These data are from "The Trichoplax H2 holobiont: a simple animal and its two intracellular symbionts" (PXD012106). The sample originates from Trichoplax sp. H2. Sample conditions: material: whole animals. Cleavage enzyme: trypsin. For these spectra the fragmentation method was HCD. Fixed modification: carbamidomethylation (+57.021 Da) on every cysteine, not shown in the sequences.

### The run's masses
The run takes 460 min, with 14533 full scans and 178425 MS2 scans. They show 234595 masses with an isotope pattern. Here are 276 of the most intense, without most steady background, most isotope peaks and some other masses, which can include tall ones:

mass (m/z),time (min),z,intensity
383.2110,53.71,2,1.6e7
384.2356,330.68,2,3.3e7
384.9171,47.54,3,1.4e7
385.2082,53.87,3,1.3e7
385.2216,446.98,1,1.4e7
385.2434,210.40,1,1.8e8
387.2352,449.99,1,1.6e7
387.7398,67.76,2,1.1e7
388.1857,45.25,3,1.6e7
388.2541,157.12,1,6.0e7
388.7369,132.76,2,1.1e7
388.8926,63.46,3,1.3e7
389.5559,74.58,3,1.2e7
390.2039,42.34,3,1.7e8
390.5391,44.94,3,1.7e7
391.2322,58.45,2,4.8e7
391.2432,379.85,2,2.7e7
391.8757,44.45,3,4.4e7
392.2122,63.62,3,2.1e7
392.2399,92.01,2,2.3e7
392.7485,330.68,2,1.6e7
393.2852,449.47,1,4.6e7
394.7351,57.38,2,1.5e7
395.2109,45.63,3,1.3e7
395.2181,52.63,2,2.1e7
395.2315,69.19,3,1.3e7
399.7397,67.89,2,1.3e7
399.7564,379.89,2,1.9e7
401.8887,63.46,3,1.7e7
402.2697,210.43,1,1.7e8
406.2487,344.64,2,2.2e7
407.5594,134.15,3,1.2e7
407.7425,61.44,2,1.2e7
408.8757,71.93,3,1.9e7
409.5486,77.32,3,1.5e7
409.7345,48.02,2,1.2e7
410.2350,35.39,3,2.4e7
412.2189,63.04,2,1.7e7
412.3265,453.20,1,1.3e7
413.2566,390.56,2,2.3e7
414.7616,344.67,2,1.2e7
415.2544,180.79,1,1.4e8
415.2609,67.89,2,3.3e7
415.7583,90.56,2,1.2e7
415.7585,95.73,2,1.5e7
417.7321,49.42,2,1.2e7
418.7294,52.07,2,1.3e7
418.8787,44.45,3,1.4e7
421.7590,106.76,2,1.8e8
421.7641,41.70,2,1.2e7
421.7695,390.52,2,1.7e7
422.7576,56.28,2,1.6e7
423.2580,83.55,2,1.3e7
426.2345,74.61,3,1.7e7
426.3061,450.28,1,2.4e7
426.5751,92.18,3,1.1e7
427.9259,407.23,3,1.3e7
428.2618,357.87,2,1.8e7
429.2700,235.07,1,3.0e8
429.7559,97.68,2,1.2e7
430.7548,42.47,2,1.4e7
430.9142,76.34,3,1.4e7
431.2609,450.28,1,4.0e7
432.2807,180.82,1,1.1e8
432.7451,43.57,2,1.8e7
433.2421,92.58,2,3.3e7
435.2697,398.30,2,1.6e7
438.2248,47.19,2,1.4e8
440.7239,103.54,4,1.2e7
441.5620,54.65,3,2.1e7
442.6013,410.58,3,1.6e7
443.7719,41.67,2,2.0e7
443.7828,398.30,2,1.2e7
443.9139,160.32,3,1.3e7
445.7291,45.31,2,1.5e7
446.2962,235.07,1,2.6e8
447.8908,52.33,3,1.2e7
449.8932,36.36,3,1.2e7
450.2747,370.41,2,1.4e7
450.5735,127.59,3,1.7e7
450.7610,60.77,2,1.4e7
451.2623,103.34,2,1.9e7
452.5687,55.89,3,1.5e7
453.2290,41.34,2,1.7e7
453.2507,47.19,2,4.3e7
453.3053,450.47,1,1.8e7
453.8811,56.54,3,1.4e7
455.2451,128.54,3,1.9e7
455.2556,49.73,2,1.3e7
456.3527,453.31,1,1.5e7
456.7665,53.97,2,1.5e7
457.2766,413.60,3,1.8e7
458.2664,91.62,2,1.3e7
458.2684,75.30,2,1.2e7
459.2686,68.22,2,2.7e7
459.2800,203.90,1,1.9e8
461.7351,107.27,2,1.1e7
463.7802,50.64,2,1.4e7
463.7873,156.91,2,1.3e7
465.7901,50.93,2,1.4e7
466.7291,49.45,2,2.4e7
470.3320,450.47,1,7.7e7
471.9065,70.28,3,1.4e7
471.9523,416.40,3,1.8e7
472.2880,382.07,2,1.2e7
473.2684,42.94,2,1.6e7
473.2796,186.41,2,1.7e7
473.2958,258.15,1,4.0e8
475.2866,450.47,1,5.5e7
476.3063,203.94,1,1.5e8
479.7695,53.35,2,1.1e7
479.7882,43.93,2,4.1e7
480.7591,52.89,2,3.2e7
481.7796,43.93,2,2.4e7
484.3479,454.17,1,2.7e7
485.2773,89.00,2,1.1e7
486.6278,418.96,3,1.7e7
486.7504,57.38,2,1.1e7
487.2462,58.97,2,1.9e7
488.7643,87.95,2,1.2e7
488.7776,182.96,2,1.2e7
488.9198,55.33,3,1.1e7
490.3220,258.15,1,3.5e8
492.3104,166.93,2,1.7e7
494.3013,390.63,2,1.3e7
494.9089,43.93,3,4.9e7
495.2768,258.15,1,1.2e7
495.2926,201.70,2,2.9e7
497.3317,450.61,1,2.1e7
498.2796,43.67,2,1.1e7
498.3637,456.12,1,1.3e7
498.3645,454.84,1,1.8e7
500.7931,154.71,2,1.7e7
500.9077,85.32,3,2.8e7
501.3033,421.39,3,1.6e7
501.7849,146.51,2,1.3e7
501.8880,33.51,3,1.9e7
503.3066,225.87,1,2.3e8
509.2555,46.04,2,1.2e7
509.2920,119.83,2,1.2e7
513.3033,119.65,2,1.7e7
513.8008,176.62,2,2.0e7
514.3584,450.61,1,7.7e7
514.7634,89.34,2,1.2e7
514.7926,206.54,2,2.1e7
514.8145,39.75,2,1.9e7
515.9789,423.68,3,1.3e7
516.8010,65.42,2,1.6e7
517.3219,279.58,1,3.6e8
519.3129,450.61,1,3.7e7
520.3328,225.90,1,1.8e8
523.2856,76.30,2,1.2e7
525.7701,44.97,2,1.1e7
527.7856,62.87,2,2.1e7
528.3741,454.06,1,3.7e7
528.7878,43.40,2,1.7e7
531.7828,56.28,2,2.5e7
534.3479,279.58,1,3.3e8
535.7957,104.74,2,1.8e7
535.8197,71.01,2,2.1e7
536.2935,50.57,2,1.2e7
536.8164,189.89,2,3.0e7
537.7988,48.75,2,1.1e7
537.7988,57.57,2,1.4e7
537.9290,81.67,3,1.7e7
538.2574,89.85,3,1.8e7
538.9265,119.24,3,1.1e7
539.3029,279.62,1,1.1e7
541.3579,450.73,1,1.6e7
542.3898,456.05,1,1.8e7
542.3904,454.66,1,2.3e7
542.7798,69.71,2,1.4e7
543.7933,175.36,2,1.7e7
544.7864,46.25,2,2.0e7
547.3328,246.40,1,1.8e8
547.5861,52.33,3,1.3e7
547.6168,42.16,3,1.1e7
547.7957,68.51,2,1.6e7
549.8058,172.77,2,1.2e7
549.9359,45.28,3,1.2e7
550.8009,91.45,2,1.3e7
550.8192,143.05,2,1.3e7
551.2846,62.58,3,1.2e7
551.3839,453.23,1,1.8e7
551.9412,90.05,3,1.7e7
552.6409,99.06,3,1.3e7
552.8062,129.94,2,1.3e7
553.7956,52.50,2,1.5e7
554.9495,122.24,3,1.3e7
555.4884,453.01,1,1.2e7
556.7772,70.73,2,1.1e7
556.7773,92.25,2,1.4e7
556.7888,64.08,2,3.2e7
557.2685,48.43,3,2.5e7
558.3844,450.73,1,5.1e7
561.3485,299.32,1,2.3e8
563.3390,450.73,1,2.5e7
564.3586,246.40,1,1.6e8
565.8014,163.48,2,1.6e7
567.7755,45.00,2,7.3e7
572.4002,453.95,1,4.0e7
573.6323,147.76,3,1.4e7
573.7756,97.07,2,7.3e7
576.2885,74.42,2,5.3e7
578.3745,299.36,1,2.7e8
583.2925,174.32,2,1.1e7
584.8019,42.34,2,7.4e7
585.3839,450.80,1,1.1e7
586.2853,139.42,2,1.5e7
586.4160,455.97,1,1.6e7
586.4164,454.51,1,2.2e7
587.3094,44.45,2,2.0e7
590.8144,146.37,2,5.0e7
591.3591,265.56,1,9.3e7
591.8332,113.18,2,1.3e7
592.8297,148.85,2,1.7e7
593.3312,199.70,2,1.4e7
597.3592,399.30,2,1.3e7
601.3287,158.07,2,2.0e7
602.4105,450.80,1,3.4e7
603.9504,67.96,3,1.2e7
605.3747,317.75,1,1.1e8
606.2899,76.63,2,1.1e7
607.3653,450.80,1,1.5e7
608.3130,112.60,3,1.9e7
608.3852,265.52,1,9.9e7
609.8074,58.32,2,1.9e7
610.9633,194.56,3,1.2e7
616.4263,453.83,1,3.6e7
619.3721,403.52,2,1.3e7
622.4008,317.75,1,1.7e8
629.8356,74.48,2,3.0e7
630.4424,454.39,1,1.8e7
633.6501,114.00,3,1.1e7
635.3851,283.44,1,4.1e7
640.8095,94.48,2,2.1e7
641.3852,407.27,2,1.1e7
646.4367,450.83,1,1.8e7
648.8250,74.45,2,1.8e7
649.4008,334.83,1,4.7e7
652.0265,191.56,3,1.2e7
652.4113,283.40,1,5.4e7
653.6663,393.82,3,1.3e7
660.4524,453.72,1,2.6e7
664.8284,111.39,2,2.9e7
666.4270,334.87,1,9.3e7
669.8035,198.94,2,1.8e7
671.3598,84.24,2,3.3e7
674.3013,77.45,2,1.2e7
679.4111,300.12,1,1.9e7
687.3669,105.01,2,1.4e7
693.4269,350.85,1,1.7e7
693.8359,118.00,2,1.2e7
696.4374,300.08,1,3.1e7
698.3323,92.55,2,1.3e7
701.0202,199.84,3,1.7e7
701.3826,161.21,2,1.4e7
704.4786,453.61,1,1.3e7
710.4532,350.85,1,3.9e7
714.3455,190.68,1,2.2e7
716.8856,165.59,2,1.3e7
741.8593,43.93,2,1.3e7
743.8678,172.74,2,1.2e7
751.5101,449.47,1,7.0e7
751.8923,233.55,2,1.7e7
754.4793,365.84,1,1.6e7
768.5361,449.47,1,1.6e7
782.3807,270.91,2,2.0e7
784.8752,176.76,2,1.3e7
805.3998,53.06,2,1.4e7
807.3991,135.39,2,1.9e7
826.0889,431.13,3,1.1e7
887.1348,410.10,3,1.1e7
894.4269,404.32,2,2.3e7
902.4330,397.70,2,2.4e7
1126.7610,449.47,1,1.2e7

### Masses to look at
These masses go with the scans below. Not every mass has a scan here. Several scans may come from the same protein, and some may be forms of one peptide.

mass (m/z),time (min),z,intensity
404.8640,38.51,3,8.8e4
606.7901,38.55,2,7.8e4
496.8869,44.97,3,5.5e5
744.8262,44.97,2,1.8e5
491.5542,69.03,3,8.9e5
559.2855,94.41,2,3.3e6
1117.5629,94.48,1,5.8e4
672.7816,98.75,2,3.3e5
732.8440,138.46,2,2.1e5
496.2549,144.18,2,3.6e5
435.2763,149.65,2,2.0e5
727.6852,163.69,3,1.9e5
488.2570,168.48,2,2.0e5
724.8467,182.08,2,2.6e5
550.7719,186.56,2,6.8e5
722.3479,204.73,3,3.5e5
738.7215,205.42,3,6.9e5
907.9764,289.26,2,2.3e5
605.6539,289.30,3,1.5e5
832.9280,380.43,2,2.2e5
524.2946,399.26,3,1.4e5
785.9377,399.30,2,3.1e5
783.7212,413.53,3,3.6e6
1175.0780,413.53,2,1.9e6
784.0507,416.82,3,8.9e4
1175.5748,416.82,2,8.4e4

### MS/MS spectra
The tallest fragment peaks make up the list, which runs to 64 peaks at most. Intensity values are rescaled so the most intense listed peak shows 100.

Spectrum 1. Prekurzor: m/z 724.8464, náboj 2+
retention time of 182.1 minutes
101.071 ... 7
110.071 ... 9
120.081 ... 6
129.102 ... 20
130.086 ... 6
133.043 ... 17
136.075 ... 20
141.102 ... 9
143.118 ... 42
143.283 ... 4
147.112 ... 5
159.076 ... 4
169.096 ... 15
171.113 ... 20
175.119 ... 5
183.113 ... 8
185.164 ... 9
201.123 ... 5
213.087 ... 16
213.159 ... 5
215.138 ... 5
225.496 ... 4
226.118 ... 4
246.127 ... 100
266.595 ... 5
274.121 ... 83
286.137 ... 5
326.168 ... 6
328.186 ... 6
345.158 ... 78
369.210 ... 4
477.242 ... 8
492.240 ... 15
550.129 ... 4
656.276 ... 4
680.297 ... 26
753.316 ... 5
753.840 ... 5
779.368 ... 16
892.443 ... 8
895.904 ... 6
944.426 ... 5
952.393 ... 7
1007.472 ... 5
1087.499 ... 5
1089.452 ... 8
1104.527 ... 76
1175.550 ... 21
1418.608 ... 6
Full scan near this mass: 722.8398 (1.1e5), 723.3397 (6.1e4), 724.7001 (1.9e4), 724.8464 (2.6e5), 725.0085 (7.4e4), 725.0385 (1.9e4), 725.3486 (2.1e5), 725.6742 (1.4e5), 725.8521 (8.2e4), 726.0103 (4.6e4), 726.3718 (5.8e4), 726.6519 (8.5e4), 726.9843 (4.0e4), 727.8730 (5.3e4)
Peptide: CLAPDLVGMGNSSK [almost certain, 99%]
Protein: AB hydrolase-1 domain-containing protein (TRIADDRAFT_64295, B3S950, Trichoplax adhaerens)
Ions assigned: 129.102 y_1-H2O | 130.086 y_1-NH3 | 133.043 a_1 | 141.102 int. AP-CO | 147.112 y_1 | 169.096 int. AP | 185.164 int. LV-CO | 213.087 int. PD | 213.159 int. LV | 246.127 a_2 | 274.121 b_2 | 326.168 int. PDL | 328.186 int. DLV | 345.158 b_3 | 492.240 y_5 | 680.297 y_7 | 779.368 y_8 | 892.443 y_9 | 1007.472 y_10 | 1087.499 y_11-NH3 | 1104.527 y_11 | 1175.550 y_12
Likely also present: GIDPATLSSELHGTSDDASGSR, charge 3, m/z 725.01; its peaks: 171.113 b_2 | 175.119 y_1 | 286.137 b_3 | 477.242 y_5 | 952.393 y_10 | 1089.452 y_11 | 1418.608 y_14

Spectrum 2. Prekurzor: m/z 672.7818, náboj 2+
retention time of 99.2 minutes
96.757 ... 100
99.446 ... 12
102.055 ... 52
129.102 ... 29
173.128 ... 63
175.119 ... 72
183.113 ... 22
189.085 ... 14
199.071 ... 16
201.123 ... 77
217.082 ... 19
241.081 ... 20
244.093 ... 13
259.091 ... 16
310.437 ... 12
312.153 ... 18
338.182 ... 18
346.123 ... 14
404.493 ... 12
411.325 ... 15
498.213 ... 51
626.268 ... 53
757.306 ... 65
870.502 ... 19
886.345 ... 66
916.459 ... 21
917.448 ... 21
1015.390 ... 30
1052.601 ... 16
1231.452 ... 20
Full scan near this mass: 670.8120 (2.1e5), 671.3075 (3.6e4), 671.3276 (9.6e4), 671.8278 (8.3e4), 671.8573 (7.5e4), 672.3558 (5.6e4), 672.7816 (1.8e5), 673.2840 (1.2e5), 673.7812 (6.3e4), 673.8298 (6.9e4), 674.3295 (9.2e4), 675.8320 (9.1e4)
Peptide: LSEEEMQCYR [almost certain, 99%]
Protein: AB hydrolase-1 domain-containing protein (TRIADDRAFT_64295, B3S950, Trichoplax adhaerens)
Ions assigned: 102.055 immonium E | 173.128 a_2 | 175.119 y_1 | 183.113 b_2-H2O | 189.085 int. SE-CO | 199.071 int. SE-H2O | 201.123 b_2 | 217.082 int. SE | 241.081 int. EE-H2O | 259.091 int. EE | 312.153 b_3-H2O | 338.182 y_2 | 346.123 int. SEE | 498.213 y_3 | 626.268 y_4 | 757.306 y_5 | 886.345 y_6 | 1015.390 y_7 | 1231.452 y_9

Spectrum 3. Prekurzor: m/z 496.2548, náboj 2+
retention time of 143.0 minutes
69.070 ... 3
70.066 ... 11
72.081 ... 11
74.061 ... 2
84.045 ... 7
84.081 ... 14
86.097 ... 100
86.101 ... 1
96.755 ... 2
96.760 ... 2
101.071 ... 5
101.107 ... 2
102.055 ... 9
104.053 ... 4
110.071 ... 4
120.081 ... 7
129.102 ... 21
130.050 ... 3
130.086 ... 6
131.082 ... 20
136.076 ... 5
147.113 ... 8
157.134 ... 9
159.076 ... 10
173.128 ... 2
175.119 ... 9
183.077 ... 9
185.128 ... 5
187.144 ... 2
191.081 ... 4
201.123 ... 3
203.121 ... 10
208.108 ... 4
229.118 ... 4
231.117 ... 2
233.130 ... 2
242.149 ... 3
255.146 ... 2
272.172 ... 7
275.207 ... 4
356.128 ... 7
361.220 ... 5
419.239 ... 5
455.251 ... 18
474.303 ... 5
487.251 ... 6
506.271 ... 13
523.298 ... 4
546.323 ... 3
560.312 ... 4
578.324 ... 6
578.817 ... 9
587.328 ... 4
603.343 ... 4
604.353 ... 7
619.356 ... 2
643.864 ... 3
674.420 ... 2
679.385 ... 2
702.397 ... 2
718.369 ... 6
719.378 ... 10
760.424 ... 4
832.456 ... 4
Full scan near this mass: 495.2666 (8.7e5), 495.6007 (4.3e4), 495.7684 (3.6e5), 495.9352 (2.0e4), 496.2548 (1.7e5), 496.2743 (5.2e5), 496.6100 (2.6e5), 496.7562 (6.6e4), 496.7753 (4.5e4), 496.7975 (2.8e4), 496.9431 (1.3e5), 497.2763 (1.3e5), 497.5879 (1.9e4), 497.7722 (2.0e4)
Peptide: QPM(ox)LSFPR [almost certain, 99%]
Protein: AB hydrolase-1 domain-containing protein (TRIADDRAFT_64295, B3S950, Trichoplax adhaerens)
Ions assigned: 70.066 immonium P | 84.045 immonium Q-NH3 | 86.097 immonium L/I | 101.071 a_1 | 104.053 immonium M | 120.081 immonium F | 175.119 y_1 | 208.108 b_2-H2O | 255.146 y_2-NH3 | 272.172 y_2 | 356.128 b_3-NH3 | 419.239 y_3 | 487.251 precursor-H2O^2 | 506.271 y_4 | 619.356 y_5 | 702.397 y_6-CH4SO
Likely also present: SAIDEIVSR, charge 2, m/z 495.27; its peaks: 159.076 b_2 | 361.220 y_3 | 474.303 y_4 | 603.343 y_5 | 718.369 y_6

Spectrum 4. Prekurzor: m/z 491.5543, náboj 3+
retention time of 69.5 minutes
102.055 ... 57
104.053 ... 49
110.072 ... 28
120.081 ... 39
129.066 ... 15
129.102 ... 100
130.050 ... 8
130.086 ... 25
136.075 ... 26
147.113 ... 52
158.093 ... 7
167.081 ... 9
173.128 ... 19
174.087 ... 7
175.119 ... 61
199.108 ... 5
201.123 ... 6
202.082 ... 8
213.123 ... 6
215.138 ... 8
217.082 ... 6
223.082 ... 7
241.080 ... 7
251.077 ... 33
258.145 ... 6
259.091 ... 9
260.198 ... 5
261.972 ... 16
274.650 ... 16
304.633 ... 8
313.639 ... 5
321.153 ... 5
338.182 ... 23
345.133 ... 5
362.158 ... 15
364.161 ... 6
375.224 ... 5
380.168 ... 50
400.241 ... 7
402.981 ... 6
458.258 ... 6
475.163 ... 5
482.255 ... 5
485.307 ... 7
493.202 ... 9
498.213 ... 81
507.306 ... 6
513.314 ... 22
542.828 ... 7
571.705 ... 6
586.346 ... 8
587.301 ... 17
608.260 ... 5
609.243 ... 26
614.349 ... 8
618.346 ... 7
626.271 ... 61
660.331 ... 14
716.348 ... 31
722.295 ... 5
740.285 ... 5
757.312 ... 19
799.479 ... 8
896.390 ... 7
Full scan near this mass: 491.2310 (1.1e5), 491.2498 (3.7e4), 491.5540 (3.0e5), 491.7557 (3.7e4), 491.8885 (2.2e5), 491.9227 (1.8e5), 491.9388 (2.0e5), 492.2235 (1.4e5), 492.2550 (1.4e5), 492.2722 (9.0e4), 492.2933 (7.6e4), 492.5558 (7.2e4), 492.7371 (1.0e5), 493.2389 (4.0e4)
Against scan 2, this peptide measures about 128.09 Da heavier. Recurring here: scan 2's y_1, y_2, y_3, y_4 and y_5.
Peptide: KLSEEEMQCYR [almost certain, 99%]
Protein: AB hydrolase-1 domain-containing protein (TRIADDRAFT_64295, B3S950, Trichoplax adhaerens)
Ions assigned: 102.055 immonium E | 104.053 immonium M | 136.075 immonium Y | 158.093 y_1-NH3 | 175.119 y_1 | 313.639 y_4^2 | 321.153 y_2-NH3 | 338.182 y_2 | 458.258 b_4 | 475.163 int. SEEE | 498.213 y_3 | 587.301 b_5 | 608.260 y_4-H2O | 609.243 y_4-NH3 | 626.271 y_4 | 716.348 b_6 | 740.285 y_5-NH3 | 757.312 y_5

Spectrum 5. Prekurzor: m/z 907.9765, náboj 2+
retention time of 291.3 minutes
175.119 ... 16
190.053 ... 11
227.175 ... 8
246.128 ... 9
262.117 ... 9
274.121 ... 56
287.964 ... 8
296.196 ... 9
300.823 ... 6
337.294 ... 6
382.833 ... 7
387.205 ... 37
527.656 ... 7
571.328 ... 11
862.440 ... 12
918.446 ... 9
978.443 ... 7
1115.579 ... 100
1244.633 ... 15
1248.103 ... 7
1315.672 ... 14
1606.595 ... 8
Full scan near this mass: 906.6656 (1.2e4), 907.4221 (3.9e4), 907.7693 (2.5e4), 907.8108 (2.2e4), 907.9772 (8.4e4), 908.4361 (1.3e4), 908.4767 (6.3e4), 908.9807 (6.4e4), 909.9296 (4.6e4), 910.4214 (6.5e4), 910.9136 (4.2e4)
Peptide: LCILAEPGVFSPNIER [highly likely, 90%]
Protein: AB hydrolase-1 domain-containing protein (TRIADDRAFT_64295, B3S950, Trichoplax adhaerens)
Ions assigned: 175.119 y_1 | 227.175 int. IL | 246.128 a_2 | 274.121 b_2 | 387.205 b_3 | 571.328 b_5 | 862.440 y_7 | 1115.579 y_10 | 1244.633 y_11 | 1315.672 y_12

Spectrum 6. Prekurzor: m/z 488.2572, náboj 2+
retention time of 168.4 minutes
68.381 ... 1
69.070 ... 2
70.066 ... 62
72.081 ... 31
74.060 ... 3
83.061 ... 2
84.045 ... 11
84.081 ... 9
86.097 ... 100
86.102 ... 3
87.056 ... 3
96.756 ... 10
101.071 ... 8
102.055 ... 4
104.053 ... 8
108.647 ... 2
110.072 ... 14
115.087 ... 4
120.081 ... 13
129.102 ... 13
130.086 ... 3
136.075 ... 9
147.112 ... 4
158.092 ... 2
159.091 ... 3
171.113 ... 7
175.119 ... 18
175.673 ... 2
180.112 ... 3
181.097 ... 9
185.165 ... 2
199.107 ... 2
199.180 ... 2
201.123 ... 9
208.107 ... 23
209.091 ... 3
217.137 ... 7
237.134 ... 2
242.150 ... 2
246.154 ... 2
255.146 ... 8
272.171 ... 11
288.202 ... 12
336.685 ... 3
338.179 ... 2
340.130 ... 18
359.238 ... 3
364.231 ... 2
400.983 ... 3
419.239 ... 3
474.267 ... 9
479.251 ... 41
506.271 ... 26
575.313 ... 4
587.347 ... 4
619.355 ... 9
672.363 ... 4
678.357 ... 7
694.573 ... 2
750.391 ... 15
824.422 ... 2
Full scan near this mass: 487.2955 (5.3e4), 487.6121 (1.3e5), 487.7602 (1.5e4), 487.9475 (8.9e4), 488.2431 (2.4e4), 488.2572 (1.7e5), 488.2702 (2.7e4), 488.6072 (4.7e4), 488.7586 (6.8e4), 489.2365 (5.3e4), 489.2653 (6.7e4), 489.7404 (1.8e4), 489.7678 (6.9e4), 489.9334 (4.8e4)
Compared with scan 3, this peptide measures about 16.00 Da lighter. Shared peaks include that scan's y_1, y_2, y_3, y_4 and y_5.
Peptide: QPMLSFPR [almost certain, 99%]
Protein: AB hydrolase-1 domain-containing protein (TRIADDRAFT_64295, B3S950, Trichoplax adhaerens)
Ions assigned: 70.066 immonium P | 84.045 immonium Q-NH3 | 86.097 immonium L/I | 101.071 a_1 | 104.053 immonium M | 120.081 immonium F | 158.092 y_1-NH3 | 175.119 y_1 | 201.123 int. LS | 208.107 b_2-H2O | 209.091 b_2-NH3 | 255.146 y_2-NH3 | 272.171 y_2 | 340.130 b_3-NH3 | 419.239 y_3 | 479.251 precursor-H2O^2 | 506.271 y_4 | 619.355 y_5 | 750.391 y_6

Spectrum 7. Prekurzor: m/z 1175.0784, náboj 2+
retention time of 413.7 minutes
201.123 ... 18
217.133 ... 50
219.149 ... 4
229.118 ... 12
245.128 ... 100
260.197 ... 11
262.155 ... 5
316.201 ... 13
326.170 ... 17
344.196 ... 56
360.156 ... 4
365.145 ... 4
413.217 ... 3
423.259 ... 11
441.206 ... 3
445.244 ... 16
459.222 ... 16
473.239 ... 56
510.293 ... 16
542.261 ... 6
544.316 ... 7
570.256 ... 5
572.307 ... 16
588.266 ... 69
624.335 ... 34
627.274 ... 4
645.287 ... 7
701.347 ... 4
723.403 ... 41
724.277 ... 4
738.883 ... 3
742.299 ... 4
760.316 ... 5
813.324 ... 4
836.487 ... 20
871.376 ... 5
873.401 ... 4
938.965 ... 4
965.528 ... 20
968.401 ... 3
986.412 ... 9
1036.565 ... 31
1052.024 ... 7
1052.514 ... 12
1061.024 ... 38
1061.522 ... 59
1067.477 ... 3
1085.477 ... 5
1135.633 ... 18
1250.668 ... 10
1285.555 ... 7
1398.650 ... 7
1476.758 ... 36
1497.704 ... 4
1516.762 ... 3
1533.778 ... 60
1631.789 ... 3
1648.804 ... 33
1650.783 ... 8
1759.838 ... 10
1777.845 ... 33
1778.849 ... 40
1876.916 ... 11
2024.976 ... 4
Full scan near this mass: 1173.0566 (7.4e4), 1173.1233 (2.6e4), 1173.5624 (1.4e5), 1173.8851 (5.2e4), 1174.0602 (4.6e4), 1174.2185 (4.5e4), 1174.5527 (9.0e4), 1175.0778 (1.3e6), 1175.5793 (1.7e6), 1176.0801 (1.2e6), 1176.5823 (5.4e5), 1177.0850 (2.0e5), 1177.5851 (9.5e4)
Peptide: DIPFVEDGPEDVAEIVNSYIK [almost certain, 99%]
Protein: AB hydrolase-1 domain-containing protein (TRIADDRAFT_64295, B3S950, Trichoplax adhaerens)
Ions assigned: 201.123 a_2 | 217.133 int. PF-CO | 229.118 b_2 | 245.128 int. PF | 260.197 y_2 | 326.170 b_3 | 344.196 int. PFV | 365.145 int. NSY | 423.259 y_3 | 445.244 a_4 | 473.239 b_4 | 510.293 y_4 | 544.316 a_5 | 572.307 b_5 | 588.266 int. PFVED | 624.335 y_5 | 645.287 int. PFVEDG | 701.347 b_6 | 723.403 y_6 | 738.883 y_13^2 | 836.487 y_7 | 873.401 b_8 | 938.965 y_17^2 | 965.528 y_8 | 1036.565 y_9 | 1052.024 y_19-H2O^2 | 1052.514 y_19-NH3^2 | 1061.024 y_19^2 | 1061.522 y_19^2 M+1 | 1135.633 y_10 | 1250.668 y_11 | 1476.758 y_13 | 1516.762 y_14-NH3 | 1533.778 y_14 | 1631.789 y_15-NH3 | 1648.804 y_15 | 1759.838 y_16-H2O | 1777.845 y_16 | 1778.849 y_16 M+1 | 1876.916 y_17

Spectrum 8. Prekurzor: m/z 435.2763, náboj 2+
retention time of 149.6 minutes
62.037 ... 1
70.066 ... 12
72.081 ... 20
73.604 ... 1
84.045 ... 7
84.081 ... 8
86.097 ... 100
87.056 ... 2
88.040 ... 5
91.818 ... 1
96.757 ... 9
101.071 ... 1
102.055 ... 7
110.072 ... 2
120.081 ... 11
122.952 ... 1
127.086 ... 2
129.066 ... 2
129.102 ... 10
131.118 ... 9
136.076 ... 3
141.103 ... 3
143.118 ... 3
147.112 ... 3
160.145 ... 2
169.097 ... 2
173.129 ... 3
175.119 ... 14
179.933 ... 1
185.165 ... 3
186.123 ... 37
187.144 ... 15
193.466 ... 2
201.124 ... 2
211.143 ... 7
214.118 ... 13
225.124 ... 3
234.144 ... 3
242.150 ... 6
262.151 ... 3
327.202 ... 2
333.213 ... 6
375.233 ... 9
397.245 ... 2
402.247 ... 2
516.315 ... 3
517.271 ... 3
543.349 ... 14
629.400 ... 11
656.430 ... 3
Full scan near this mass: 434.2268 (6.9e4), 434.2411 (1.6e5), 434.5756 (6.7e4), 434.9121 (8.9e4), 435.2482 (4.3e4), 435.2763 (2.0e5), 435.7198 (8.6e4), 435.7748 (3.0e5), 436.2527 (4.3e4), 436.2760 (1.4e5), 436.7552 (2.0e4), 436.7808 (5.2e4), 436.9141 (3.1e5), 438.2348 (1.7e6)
Peptide: NVIPLVSK [almost certain, 98%]
Protein: AB hydrolase-1 domain-containing protein (TRIADDRAFT_64295, B3S950, Trichoplax adhaerens)
Ions assigned: 70.066 immonium P | 72.081 immonium V | 84.081 immonium K-NH3 | 86.097 immonium L/I | 87.056 a_1 | 129.102 y_1-H2O | 147.112 y_1 | 186.123 a_2 | 211.143 int. IP | 214.118 b_2 | 234.144 y_2 | 327.202 b_3 | 333.213 y_3 | 397.245 int. PLVS | 543.349 y_5 | 656.430 y_6

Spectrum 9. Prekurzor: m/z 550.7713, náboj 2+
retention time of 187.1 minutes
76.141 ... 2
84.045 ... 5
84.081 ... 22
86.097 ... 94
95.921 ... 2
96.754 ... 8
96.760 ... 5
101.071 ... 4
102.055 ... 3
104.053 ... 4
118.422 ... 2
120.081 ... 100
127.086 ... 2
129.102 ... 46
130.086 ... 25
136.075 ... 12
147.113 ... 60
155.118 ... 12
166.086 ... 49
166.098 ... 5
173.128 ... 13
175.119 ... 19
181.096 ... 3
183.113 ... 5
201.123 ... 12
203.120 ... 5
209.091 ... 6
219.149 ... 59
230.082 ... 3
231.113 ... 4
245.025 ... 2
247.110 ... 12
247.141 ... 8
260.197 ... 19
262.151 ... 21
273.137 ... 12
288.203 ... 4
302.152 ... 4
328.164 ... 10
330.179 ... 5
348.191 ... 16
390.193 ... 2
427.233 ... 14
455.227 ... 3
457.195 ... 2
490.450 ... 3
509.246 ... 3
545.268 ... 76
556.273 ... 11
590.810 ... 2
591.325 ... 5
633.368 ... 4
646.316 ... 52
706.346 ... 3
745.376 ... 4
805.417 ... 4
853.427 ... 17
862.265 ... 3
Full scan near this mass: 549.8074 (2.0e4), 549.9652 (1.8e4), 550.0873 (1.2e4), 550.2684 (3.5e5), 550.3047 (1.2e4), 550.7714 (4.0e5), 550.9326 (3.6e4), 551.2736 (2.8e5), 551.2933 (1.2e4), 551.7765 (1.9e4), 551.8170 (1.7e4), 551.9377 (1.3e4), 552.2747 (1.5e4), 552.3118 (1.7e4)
Peptide: (pyro)-QPFVTPGESR [almost certain, 99%]
Protein: AB hydrolase-1 domain-containing protein (TRIADDRAFT_64295, B3S950, Trichoplax adhaerens)
Ions assigned: 84.045 a_1 | 101.071 immonium Q | 102.055 immonium E | 120.081 immonium F | 175.119 y_1 | 181.096 a_2 | 209.091 b_2 | 262.151 y_2 | 273.137 y_5^2 | 328.164 a_3 | 330.179 int. FVT-H2O | 348.191 int. FVT | 427.233 a_4 | 455.227 b_4 | 545.268 y_5 | 556.273 b_5 | 646.316 y_6 | 745.376 y_7

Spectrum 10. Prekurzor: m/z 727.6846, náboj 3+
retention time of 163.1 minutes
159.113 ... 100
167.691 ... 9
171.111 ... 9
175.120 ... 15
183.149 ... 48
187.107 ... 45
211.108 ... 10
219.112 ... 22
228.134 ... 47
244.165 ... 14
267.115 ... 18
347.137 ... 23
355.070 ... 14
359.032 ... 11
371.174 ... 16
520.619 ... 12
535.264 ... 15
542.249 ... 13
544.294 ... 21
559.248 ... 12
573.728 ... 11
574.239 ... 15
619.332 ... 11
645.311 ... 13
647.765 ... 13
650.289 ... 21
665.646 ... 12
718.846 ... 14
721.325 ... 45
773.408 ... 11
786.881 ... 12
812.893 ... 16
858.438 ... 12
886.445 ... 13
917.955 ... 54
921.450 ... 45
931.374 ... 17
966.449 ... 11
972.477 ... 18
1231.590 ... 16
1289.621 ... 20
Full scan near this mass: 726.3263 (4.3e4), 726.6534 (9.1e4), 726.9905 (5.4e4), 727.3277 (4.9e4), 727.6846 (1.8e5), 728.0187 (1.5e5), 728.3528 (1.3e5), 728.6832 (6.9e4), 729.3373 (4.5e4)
Peptide: SVCPISTFSTDQSVQHM(ox)IK [highly likely, 90%]
Protein: AB hydrolase-1 domain-containing protein (TRIADDRAFT_64295, B3S950, Trichoplax adhaerens)
Ions assigned: 159.113 a_2 | 187.107 b_2 | 347.137 b_3 | 371.174 int. CPI | 544.294 y_4 | 645.311 y_11^2 | 665.646 y_17^3 | 718.846 y_12^2 | 812.893 y_14^2 | 858.438 y_7 | 917.955 y_16^2 | 1289.621 y_11

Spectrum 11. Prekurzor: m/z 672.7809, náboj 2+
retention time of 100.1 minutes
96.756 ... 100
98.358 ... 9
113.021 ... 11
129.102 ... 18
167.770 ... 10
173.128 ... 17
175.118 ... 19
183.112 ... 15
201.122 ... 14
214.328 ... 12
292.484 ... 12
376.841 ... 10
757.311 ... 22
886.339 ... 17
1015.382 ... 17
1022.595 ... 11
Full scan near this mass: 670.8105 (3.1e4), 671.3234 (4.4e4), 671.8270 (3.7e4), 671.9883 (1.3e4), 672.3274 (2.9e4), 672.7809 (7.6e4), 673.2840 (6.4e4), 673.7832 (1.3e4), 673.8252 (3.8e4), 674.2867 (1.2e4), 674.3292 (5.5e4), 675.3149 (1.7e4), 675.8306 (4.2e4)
The same precursor as scan 2. Shared peaks include scan 2's b_2, y_1, y_5, y_6 and y_7.
Peptide: LSEEEMQCYR [almost certain, 99%]
Protein: AB hydrolase-1 domain-containing protein (TRIADDRAFT_64295, B3S950, Trichoplax adhaerens)
Ions assigned: 173.128 a_2 | 175.118 y_1 | 183.112 b_2-H2O | 201.122 b_2 | 757.311 y_5 | 886.339 y_6 | 1015.382 y_7

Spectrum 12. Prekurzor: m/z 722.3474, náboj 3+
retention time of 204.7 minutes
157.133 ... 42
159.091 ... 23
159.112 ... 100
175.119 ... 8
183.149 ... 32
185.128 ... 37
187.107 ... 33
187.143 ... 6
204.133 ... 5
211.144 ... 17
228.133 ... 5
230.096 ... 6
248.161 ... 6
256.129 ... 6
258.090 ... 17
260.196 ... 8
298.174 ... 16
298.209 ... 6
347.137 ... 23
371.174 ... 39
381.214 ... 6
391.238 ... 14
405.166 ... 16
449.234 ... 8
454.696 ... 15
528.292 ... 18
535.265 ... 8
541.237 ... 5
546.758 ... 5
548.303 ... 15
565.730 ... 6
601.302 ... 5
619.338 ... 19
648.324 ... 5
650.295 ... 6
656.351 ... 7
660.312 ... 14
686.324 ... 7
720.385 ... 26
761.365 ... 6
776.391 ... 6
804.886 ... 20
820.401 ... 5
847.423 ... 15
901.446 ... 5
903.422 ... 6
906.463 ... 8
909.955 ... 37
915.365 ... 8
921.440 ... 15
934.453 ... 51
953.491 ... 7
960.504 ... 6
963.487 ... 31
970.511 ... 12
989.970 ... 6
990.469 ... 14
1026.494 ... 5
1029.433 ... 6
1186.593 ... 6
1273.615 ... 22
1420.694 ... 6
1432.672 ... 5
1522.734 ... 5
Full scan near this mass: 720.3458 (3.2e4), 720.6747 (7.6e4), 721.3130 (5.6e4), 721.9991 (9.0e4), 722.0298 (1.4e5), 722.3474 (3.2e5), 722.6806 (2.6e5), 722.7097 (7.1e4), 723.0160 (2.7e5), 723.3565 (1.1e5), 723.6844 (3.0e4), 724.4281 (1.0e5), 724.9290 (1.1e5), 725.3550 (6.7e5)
Compared with scan 10, this peptide measures about 16.01 Da lighter. Recurring here: scan 10's b_2 and b_3. Moved by the same mass, divided by the ion's charge: scan 10's y_4 to 528.292, y_11 to 1273.615, y_14^2 to 804.886, y_16^2 to 909.955, y_17^3 to 660.312.
Peptide: SVCPISTFSTDQSVQHMIK [almost certain, 99%]
Protein: AB hydrolase-1 domain-containing protein (TRIADDRAFT_64295, B3S950, Trichoplax adhaerens)
Ions assigned: 159.112 a_2 | 187.107 b_2 | 260.196 y_2 | 298.174 int. PIS | 347.137 b_3 | 371.174 int. CPI | 391.238 y_3 | 528.292 y_4 | 656.351 y_5 | 660.312 y_17^3 | 761.365 y_13^2 | 804.886 y_14^2 | 901.446 y_16-NH3^2 | 909.955 y_16^2 | 953.491 y_8-NH3 | 970.511 y_8 | 989.970 y_17^2 | 990.469 y_17^2 M+1 | 1186.593 y_10 | 1273.615 y_11 | 1420.694 y_12

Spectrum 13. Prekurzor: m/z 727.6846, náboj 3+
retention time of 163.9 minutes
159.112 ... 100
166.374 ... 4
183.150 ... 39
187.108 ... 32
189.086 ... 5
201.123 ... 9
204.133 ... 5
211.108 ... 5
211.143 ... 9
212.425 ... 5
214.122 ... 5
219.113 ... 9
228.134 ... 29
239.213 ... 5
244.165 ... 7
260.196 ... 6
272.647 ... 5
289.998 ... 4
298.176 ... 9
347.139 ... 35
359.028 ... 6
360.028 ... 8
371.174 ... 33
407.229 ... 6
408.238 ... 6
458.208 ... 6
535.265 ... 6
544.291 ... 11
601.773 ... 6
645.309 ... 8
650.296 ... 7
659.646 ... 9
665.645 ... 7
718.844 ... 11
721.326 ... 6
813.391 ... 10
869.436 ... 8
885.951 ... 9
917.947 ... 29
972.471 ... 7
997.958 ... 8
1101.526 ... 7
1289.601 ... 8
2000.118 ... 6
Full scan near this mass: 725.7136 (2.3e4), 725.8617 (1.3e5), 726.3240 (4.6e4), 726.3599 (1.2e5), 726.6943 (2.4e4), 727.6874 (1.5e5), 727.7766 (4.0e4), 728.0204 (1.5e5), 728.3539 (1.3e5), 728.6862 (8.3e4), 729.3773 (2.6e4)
Same precursor as scan 10. Shared peaks include scan 10's b_2, b_3, y_4, y_11, y_11^2, y_12^2, y_16^2 and y_17^3.
Peptide: SVCPISTFSTDQSVQHM(ox)IK [almost certain, 99%]
Protein: AB hydrolase-1 domain-containing protein (TRIADDRAFT_64295, B3S950, Trichoplax adhaerens)
Ions assigned: 159.112 a_2 | 183.150 int. PI-CO | 187.108 b_2 | 189.086 int. ST | 201.123 int. IS | 211.143 int. PI | 228.134 int. VQ | 260.196 y_2 | 272.647 y_4^2 | 298.176 int. PIS | 347.139 b_3 | 371.174 int. CPI | 407.229 y_3 | 458.208 int. CPIS | 544.291 y_4 | 645.309 y_11^2 | 665.645 y_17^3 | 718.844 y_12^2 | 869.436 y_15^2 | 885.951 y_16-CH4SO^2 | 917.947 y_16^2 | 997.958 y_17^2 | 1101.526 y_9 | 1289.601 y_11

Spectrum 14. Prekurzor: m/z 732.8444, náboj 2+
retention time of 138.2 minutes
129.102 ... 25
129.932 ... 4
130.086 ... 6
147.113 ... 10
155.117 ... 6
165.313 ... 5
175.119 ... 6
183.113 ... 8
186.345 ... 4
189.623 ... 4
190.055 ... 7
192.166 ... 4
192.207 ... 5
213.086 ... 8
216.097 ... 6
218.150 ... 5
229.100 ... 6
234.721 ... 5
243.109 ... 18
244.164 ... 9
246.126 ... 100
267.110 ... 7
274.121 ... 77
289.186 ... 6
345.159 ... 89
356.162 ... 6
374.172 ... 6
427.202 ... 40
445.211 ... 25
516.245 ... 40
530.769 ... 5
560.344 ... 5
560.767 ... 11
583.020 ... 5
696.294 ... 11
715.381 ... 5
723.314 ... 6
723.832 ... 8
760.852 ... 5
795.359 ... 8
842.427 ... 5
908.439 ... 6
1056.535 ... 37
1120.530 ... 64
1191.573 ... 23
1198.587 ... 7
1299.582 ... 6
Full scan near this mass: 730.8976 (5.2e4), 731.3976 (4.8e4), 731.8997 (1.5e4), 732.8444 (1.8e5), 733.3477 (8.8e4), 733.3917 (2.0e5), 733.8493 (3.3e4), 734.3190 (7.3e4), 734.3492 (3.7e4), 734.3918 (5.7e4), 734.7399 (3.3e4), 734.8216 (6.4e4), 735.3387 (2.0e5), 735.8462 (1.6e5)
Relative to scan 1, the neutral mass is about 16.00 Da heavier. The peaks in common include that scan's b_2, b_3 and y_1. Moved by the same mass: that scan's y_7 to 696.294, y_8 to 795.359, y_9 to 908.439, y_11 to 1120.530.
Peptide: CLAPDLVGM(ox)GNSSK [highly likely, 90%]
Protein: AB hydrolase-1 domain-containing protein (TRIADDRAFT_64295, B3S950, Trichoplax adhaerens)
Ions assigned: 129.102 y_1-H2O | 130.086 y_1-NH3 | 147.113 y_1 | 213.086 int. PD | 246.126 a_2 | 274.121 b_2 | 345.159 b_3 | 560.767 y_11^2 | 696.294 y_7 | 723.832 precursor-H2O^2 | 795.359 y_8 | 908.439 y_9 | 1056.535 y_11-CH4SO | 1120.530 y_11 | 1191.573 y_12

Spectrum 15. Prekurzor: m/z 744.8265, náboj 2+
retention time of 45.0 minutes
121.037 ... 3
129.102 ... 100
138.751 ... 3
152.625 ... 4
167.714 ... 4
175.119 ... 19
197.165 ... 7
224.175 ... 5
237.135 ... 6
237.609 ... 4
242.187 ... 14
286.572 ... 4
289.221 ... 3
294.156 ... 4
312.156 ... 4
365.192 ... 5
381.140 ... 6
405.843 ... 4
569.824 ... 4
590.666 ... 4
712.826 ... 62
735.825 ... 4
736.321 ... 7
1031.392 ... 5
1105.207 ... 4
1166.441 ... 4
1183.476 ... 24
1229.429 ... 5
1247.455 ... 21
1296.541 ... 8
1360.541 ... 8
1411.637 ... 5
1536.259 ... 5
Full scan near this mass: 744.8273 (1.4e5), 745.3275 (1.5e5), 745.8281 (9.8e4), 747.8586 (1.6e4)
Peptide: KLSEEEM(ox)QCYR [almost certain, 99%]
Protein: AB hydrolase-1 domain-containing protein (TRIADDRAFT_64295, B3S950, Trichoplax adhaerens)
Ions assigned: 175.119 y_1 | 224.175 b_2-H2O | 242.187 b_2 | 294.156 b_5^2 | 712.826 precursor-CH4SO^2 | 735.825 precursor-H2O^2 | 736.321 precursor-NH3^2 | 1031.392 y_7 | 1183.476 y_9-CH4SO | 1247.455 y_9 | 1360.541 y_10

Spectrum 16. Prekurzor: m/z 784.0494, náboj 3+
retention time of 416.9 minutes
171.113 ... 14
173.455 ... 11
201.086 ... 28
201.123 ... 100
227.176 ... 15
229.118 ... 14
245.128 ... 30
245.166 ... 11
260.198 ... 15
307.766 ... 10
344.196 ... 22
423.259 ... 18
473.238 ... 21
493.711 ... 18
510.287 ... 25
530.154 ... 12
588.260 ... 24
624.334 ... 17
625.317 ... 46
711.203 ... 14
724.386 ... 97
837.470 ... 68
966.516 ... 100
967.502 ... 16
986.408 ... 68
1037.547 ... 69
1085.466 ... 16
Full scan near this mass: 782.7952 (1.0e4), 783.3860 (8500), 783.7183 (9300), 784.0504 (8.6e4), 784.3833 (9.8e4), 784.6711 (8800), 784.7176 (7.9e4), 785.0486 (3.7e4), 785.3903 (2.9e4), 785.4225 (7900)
Relative to scan 7, this peptide measures about 0.98 Da heavier. Shared peaks include that scan's b_2, b_4, y_2, y_3 and y_4. Moved by the same mass: that scan's y_5 to 625.317, y_6 to 724.386, y_7 to 837.470, y_8 to 966.516, y_9 to 1037.547.
Peptide: DIPFVEDGPEDVAEIVN(deam)SYIK [almost certain, 98%]
Protein: AB hydrolase-1 domain-containing protein (TRIADDRAFT_64295, B3S950, Trichoplax adhaerens)
Ions assigned: 171.113 int. VA | 201.086 int. AE | 201.123 a_2 | 229.118 b_2 | 245.128 int. PF | 260.198 y_2 | 344.196 int. PFV | 423.259 y_3 | 473.238 b_4 | 510.287 y_4 | 625.317 y_5 | 724.386 y_6 | 837.470 y_7 | 966.516 y_8 | 1037.547 y_9

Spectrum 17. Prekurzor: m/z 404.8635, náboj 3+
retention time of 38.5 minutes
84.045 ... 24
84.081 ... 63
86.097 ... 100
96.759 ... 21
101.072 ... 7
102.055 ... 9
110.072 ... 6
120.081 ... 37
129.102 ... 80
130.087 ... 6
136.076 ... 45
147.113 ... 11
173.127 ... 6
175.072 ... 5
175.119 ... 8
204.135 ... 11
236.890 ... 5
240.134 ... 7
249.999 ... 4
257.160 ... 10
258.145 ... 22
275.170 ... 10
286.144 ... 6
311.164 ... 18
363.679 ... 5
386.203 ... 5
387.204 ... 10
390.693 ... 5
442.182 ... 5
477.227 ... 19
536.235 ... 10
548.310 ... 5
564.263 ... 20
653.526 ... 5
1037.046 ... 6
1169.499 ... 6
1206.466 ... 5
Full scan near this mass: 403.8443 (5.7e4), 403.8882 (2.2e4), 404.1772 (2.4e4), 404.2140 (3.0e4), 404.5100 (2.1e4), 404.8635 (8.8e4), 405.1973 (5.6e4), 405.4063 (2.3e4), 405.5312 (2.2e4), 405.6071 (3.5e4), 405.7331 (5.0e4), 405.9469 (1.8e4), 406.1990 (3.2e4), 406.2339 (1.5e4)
Peptide: YKEDISSDQK [highly likely, 95%]
Protein: Bystin (TRIADDRAFT_61141, B3SA57, Trichoplax adhaerens)
Ions assigned: 84.045 immonium E-H2O | 84.081 immonium K-NH3 | 86.097 immonium L/I | 101.072 immonium Q | 102.055 immonium E | 129.102 y_1-H2O | 130.087 y_1-NH3 | 136.076 immonium Y | 147.113 y_1 | 257.160 y_2-H2O | 258.145 y_2-NH3 | 275.170 y_2 | 477.227 y_4 | 536.235 b_4 | 564.263 y_5

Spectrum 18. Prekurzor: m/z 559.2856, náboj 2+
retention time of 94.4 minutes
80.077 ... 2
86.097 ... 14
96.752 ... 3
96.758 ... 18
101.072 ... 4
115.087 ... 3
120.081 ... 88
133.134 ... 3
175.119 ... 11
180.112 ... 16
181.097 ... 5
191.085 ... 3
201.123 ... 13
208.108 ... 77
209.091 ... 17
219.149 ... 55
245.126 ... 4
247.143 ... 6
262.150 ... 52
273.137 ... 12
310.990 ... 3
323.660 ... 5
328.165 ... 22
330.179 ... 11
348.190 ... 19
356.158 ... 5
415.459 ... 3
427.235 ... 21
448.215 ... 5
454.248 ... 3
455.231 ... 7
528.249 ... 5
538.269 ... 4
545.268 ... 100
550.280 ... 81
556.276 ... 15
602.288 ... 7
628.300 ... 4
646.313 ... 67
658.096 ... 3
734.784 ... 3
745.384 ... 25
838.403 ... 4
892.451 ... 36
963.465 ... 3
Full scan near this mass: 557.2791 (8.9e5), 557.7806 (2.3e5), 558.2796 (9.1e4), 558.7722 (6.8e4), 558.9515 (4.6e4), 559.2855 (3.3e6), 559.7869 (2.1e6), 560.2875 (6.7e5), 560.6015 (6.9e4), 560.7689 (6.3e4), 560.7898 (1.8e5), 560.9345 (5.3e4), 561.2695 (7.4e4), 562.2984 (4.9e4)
Relative to scan 9, the neutral mass is about 17.03 Da heavier. The peaks in common include that scan's y_1, y_2, y_5, y_5^2, y_6 and y_7.
Peptide: QPFVTPGESR [almost certain, 99%]
Protein: AB hydrolase-1 domain-containing protein (TRIADDRAFT_64295, B3S950, Trichoplax adhaerens)
Ions assigned: 101.072 a_1 | 120.081 immonium F | 175.119 y_1 | 201.123 int. VT | 208.108 b_2-H2O | 209.091 b_2-NH3 | 219.149 int. FV-CO | 245.126 y_2-NH3 | 247.143 int. FV | 262.150 y_2 | 273.137 y_5^2 | 323.660 y_6^2 | 330.179 int. FVT-H2O | 348.190 int. FVT | 356.158 b_3-NH3 | 448.215 y_4 | 454.248 b_4-H2O | 455.231 b_4-NH3 | 545.268 y_5 | 550.280 precursor-H2O^2 | 556.276 b_5-NH3 | 628.300 y_6-H2O | 646.313 y_6 | 745.384 y_7 | 838.403 b_8-H2O | 892.451 y_8

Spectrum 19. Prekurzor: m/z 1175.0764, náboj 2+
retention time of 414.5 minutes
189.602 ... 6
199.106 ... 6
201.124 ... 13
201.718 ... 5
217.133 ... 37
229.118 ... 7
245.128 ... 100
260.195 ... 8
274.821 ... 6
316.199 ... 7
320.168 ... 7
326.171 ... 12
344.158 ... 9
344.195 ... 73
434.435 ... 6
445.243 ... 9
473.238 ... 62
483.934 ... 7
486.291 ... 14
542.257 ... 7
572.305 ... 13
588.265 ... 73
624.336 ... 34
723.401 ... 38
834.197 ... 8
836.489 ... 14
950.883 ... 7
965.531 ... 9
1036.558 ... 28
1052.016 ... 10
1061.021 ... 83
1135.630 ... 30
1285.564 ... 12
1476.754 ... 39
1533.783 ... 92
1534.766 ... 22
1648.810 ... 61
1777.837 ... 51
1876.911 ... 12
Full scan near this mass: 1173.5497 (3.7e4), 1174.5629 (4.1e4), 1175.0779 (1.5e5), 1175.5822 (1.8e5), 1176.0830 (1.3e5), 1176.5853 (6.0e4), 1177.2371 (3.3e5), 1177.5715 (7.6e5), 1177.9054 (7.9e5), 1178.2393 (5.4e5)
The same precursor as scan 7. Shared peaks include that scan's y_9, y_10, y_13, y_14, y_15, y_16, y_17 and y_19^2.
Peptide: DIPFVEDGPEDVAEIVNSYIK [almost certain, 99%]
Protein: AB hydrolase-1 domain-containing protein (TRIADDRAFT_64295, B3S950, Trichoplax adhaerens)
Ions assigned: 201.124 a_2 | 217.133 int. PF-CO | 229.118 b_2 | 245.128 int. PF | 260.195 y_2 | 326.171 b_3 | 344.195 int. PFV | 445.243 a_4 | 473.238 b_4 | 572.305 b_5 | 588.265 int. PFVED | 624.336 y_5 | 723.401 y_6 | 836.489 y_7 | 965.531 y_8 | 1036.558 y_9 | 1052.016 y_19-H2O^2 | 1061.021 y_19^2 | 1135.630 y_10 | 1476.754 y_13 | 1533.783 y_14 | 1648.810 y_15 | 1777.837 y_16 | 1876.911 y_17

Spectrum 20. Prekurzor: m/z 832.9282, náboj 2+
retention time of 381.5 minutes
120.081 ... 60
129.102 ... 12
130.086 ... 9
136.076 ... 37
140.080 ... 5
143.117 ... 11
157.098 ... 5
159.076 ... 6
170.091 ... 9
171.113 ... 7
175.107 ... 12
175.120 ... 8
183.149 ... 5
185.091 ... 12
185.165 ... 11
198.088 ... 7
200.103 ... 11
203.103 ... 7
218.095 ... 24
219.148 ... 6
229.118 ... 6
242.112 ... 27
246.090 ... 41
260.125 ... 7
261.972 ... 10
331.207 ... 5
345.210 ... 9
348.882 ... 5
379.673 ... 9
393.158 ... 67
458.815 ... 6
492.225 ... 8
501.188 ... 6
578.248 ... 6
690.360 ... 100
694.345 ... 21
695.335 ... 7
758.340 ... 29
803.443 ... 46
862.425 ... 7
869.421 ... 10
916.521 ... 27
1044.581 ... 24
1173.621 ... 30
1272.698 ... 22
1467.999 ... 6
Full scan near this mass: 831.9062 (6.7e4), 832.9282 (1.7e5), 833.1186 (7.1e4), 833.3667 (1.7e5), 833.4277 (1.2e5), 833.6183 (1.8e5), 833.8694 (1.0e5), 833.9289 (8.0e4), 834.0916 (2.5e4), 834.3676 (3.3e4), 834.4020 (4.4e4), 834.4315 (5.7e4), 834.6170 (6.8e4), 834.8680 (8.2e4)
Peptide: NMFVEQLLPSSIMR [almost certain, 99%]
Protein: AB hydrolase-1 domain-containing protein (TRIADDRAFT_64295, B3S950, Trichoplax adhaerens)
Ions assigned: 120.081 immonium F | 157.098 int. PS-CO | 175.120 y_1 | 185.091 int. PS | 218.095 a_2 | 229.118 int. VE | 246.090 b_2 | 393.158 b_3 | 492.225 b_4 | 690.360 y_6 | 803.443 y_7 | 862.425 b_7 | 916.521 y_8 | 1044.581 y_9 | 1173.621 y_10 | 1272.698 y_11

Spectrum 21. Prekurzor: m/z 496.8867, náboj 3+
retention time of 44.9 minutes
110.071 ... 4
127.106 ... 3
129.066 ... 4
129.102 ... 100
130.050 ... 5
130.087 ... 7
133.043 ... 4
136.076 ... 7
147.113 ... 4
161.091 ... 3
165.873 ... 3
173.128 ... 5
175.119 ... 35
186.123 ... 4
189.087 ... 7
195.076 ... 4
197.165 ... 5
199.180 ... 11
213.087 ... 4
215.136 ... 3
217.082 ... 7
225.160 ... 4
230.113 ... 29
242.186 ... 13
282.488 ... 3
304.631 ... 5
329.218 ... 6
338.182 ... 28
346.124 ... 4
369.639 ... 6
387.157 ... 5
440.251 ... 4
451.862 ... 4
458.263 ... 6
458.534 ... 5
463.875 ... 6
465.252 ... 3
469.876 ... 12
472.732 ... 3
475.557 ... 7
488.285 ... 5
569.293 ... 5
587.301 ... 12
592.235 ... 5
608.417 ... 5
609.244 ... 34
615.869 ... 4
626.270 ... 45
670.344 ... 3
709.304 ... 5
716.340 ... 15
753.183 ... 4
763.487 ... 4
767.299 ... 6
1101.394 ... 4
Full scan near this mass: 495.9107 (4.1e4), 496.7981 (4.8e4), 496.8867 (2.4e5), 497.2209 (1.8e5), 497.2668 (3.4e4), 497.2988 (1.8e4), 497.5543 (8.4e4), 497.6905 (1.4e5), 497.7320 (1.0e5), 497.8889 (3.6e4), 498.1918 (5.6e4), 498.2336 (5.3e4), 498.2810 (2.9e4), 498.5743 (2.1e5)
Relative to scan 4, the neutral mass is about 16.00 Da heavier. Shared peaks include scan 4's b_4, b_5, b_6, y_1, y_2 and y_4.
Peptide: KLSEEEM(ox)QCYR [almost certain, 99%]
Protein: AB hydrolase-1 domain-containing protein (TRIADDRAFT_64295, B3S950, Trichoplax adhaerens)
Ions assigned: 133.043 immonium C(cam) | 136.076 immonium Y | 175.119 y_1 | 189.087 int. SE-CO | 217.082 int. SE | 225.160 b_2-NH3 | 242.186 b_2 | 329.218 b_3 | 338.182 y_2 | 346.124 int. SEE | 387.157 y_5^2 | 440.251 b_4-H2O | 458.263 b_4 | 475.557 precursor-CH4SO^3 | 569.293 b_5-H2O | 587.301 b_5 | 609.244 y_4-NH3 | 626.270 y_4 | 709.304 y_5-CH4SO | 716.340 b_6

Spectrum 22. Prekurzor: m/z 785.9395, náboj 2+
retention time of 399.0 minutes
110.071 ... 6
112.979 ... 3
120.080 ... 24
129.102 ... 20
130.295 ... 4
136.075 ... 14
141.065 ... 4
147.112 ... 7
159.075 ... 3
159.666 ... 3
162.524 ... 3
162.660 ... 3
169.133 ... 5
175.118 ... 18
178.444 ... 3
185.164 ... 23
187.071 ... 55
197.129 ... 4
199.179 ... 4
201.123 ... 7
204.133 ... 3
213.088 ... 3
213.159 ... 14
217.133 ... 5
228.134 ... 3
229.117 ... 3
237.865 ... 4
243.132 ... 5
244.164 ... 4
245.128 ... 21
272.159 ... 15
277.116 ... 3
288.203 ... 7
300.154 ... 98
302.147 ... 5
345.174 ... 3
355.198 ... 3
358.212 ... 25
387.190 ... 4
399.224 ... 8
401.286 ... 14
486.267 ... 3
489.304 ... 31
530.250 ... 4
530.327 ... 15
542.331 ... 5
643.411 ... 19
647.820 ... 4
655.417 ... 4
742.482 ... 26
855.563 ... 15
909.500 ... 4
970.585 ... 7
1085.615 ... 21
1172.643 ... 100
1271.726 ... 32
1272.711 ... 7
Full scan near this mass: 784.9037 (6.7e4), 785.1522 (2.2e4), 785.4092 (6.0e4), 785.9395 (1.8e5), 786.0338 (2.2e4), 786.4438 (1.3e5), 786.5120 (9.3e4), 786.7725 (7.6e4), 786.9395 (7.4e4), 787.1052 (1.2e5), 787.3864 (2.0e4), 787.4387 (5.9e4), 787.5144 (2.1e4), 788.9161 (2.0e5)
Peptide: GELVSDDIVLELLR [almost certain, 99%]
Protein: Adenylate kinase (TRIADDRAFT_21322, B3RP24, Trichoplax adhaerens)
Ions assigned: 159.075 a_2 | 175.118 y_1 | 185.164 int. LV-CO | 187.071 b_2 | 201.123 int. DI-CO | 213.159 int. LV | 229.117 int. DI | 243.132 int. EL | 272.159 a_3 | 288.203 y_2 | 300.154 b_3 | 399.224 b_4 | 401.286 y_3 | 530.327 y_4 | 643.411 y_5 | 742.482 y_6 | 855.563 y_7 | 970.585 y_8 | 1085.615 y_9 | 1172.643 y_10 | 1271.726 y_11

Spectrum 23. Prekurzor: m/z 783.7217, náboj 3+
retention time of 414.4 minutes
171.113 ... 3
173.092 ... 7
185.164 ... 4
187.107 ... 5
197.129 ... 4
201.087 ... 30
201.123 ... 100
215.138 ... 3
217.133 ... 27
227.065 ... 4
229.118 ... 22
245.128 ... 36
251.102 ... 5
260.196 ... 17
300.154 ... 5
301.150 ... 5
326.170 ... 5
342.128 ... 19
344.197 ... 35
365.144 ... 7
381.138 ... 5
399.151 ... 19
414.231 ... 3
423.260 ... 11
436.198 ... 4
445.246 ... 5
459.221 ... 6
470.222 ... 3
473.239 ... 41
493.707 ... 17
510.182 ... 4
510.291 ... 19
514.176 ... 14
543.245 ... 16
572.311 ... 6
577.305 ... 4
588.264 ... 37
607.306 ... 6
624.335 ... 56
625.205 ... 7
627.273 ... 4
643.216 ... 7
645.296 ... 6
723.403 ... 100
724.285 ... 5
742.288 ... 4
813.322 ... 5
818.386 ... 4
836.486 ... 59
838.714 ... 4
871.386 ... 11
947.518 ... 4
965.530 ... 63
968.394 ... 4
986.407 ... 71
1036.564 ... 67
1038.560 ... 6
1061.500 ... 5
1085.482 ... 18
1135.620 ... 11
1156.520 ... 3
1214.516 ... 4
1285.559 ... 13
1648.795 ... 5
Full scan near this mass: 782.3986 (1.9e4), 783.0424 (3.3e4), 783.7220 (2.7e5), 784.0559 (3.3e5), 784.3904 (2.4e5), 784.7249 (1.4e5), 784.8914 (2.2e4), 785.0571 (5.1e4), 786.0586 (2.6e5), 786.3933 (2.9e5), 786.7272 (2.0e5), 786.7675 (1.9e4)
The same neutral mass as scan 7, at another charge. Shared peaks include scan 7's y_3, y_4, y_5, y_6, y_7, y_8, y_9 and y_15.
Peptide: DIPFVEDGPEDVAEIVNSYIK [almost certain, 99%]
Protein: AB hydrolase-1 domain-containing protein (TRIADDRAFT_64295, B3S950, Trichoplax adhaerens)
Ions assigned: 171.113 int. VA | 173.092 int. AE-CO | 201.087 int. AE | 201.123 a_2 | 217.133 int. PF-CO | 229.118 b_2 | 245.128 int. PF | 251.102 int. SY | 260.196 y_2 | 300.154 int. VAE | 301.150 int. VNS | 326.170 b_3 | 342.128 int. PED | 344.197 int. PFV | 365.144 int. NSY | 399.151 int. EDGP | 414.231 int. IVNS | 423.260 y_3 | 445.246 a_4 | 473.239 b_4 | 510.291 y_4 | 572.311 b_5 | 588.264 int. PFVED | 607.306 y_5-NH3 | 624.335 y_5 | 723.403 y_6 | 836.486 y_7 | 947.518 y_8-H2O | 965.530 y_8 | 1036.564 y_9 | 1214.516 b_11 | 1648.795 y_15

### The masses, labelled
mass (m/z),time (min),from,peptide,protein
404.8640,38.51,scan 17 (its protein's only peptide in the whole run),YKEDISSDQK,Bystin (B3SA57) (rests on one peptide)
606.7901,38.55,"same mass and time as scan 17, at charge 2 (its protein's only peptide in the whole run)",YKEDISSDQK,Bystin (B3SA57) (rests on one peptide)
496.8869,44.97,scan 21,KLSEEEM(ox)QCYR,AB hydrolase-1 domain-containing protein (B3S950)
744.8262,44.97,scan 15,KLSEEEM(ox)QCYR,AB hydrolase-1 domain-containing protein (B3S950)
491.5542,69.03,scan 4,KLSEEEMQCYR,AB hydrolase-1 domain-containing protein (B3S950)
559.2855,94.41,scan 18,QPFVTPGESR,AB hydrolase-1 domain-containing protein (B3S950)
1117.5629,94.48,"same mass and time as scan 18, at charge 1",QPFVTPGESR,AB hydrolase-1 domain-containing protein (B3S950)
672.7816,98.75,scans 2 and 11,LSEEEMQCYR,AB hydrolase-1 domain-containing protein (B3S950)
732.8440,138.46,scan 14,CLAPDLVGM(ox)GNSSK,AB hydrolase-1 domain-containing protein (B3S950)
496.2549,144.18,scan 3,QPM(ox)LSFPR,AB hydrolase-1 domain-containing protein (B3S950)
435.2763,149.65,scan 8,NVIPLVSK,AB hydrolase-1 domain-containing protein (B3S950)
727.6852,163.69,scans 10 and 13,SVCPISTFSTDQSVQHM(ox)IK,AB hydrolase-1 domain-containing protein (B3S950)
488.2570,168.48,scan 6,QPMLSFPR,AB hydrolase-1 domain-containing protein (B3S950)
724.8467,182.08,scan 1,CLAPDLVGMGNSSK,AB hydrolase-1 domain-containing protein (B3S950)
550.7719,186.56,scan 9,(pyro)-QPFVTPGESR,AB hydrolase-1 domain-containing protein (B3S950)
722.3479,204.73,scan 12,SVCPISTFSTDQSVQHMIK,AB hydrolase-1 domain-containing protein (B3S950)
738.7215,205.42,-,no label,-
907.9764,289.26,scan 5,LCILAEPGVFSPNIER,AB hydrolase-1 domain-containing protein (B3S950)
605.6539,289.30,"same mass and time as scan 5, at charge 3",LCILAEPGVFSPNIER,AB hydrolase-1 domain-containing protein (B3S950)
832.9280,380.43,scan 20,NMFVEQLLPSSIMR,AB hydrolase-1 domain-containing protein (B3S950)
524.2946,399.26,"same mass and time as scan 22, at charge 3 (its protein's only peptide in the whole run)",GELVSDDIVLELLR,Adenylate kinase (B3RP24) (rests on one peptide)
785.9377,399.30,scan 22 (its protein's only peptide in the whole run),GELVSDDIVLELLR,Adenylate kinase (B3RP24) (rests on one peptide)
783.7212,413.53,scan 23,DIPFVEDGPEDVAEIVNSYIK,AB hydrolase-1 domain-containing protein (B3S950)
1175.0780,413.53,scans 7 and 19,DIPFVEDGPEDVAEIVNSYIK,AB hydrolase-1 domain-containing protein (B3S950)
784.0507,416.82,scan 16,DIPFVEDGPEDVAEIVN(deam)SYIK,AB hydrolase-1 domain-containing protein (B3S950)
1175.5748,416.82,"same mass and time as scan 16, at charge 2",DIPFVEDGPEDVAEIVN(deam)SYIK,AB hydrolase-1 domain-containing protein (B3S950)

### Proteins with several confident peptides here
- Scans 1, 2, 3, 4, 5, 6, 7, 8, 9, 10, 11, 12, 13, 14, 15, 16, 18, 19, 20, 21 and 23: 10 peptides of AB hydrolase-1 domain-containing protein (TRIADDRAFT_64295, B3S950, Trichoplax adhaerens). These scans cover residues 5-23, 60-67, 71-84, 177-240 and 250-265 of its 307 residues.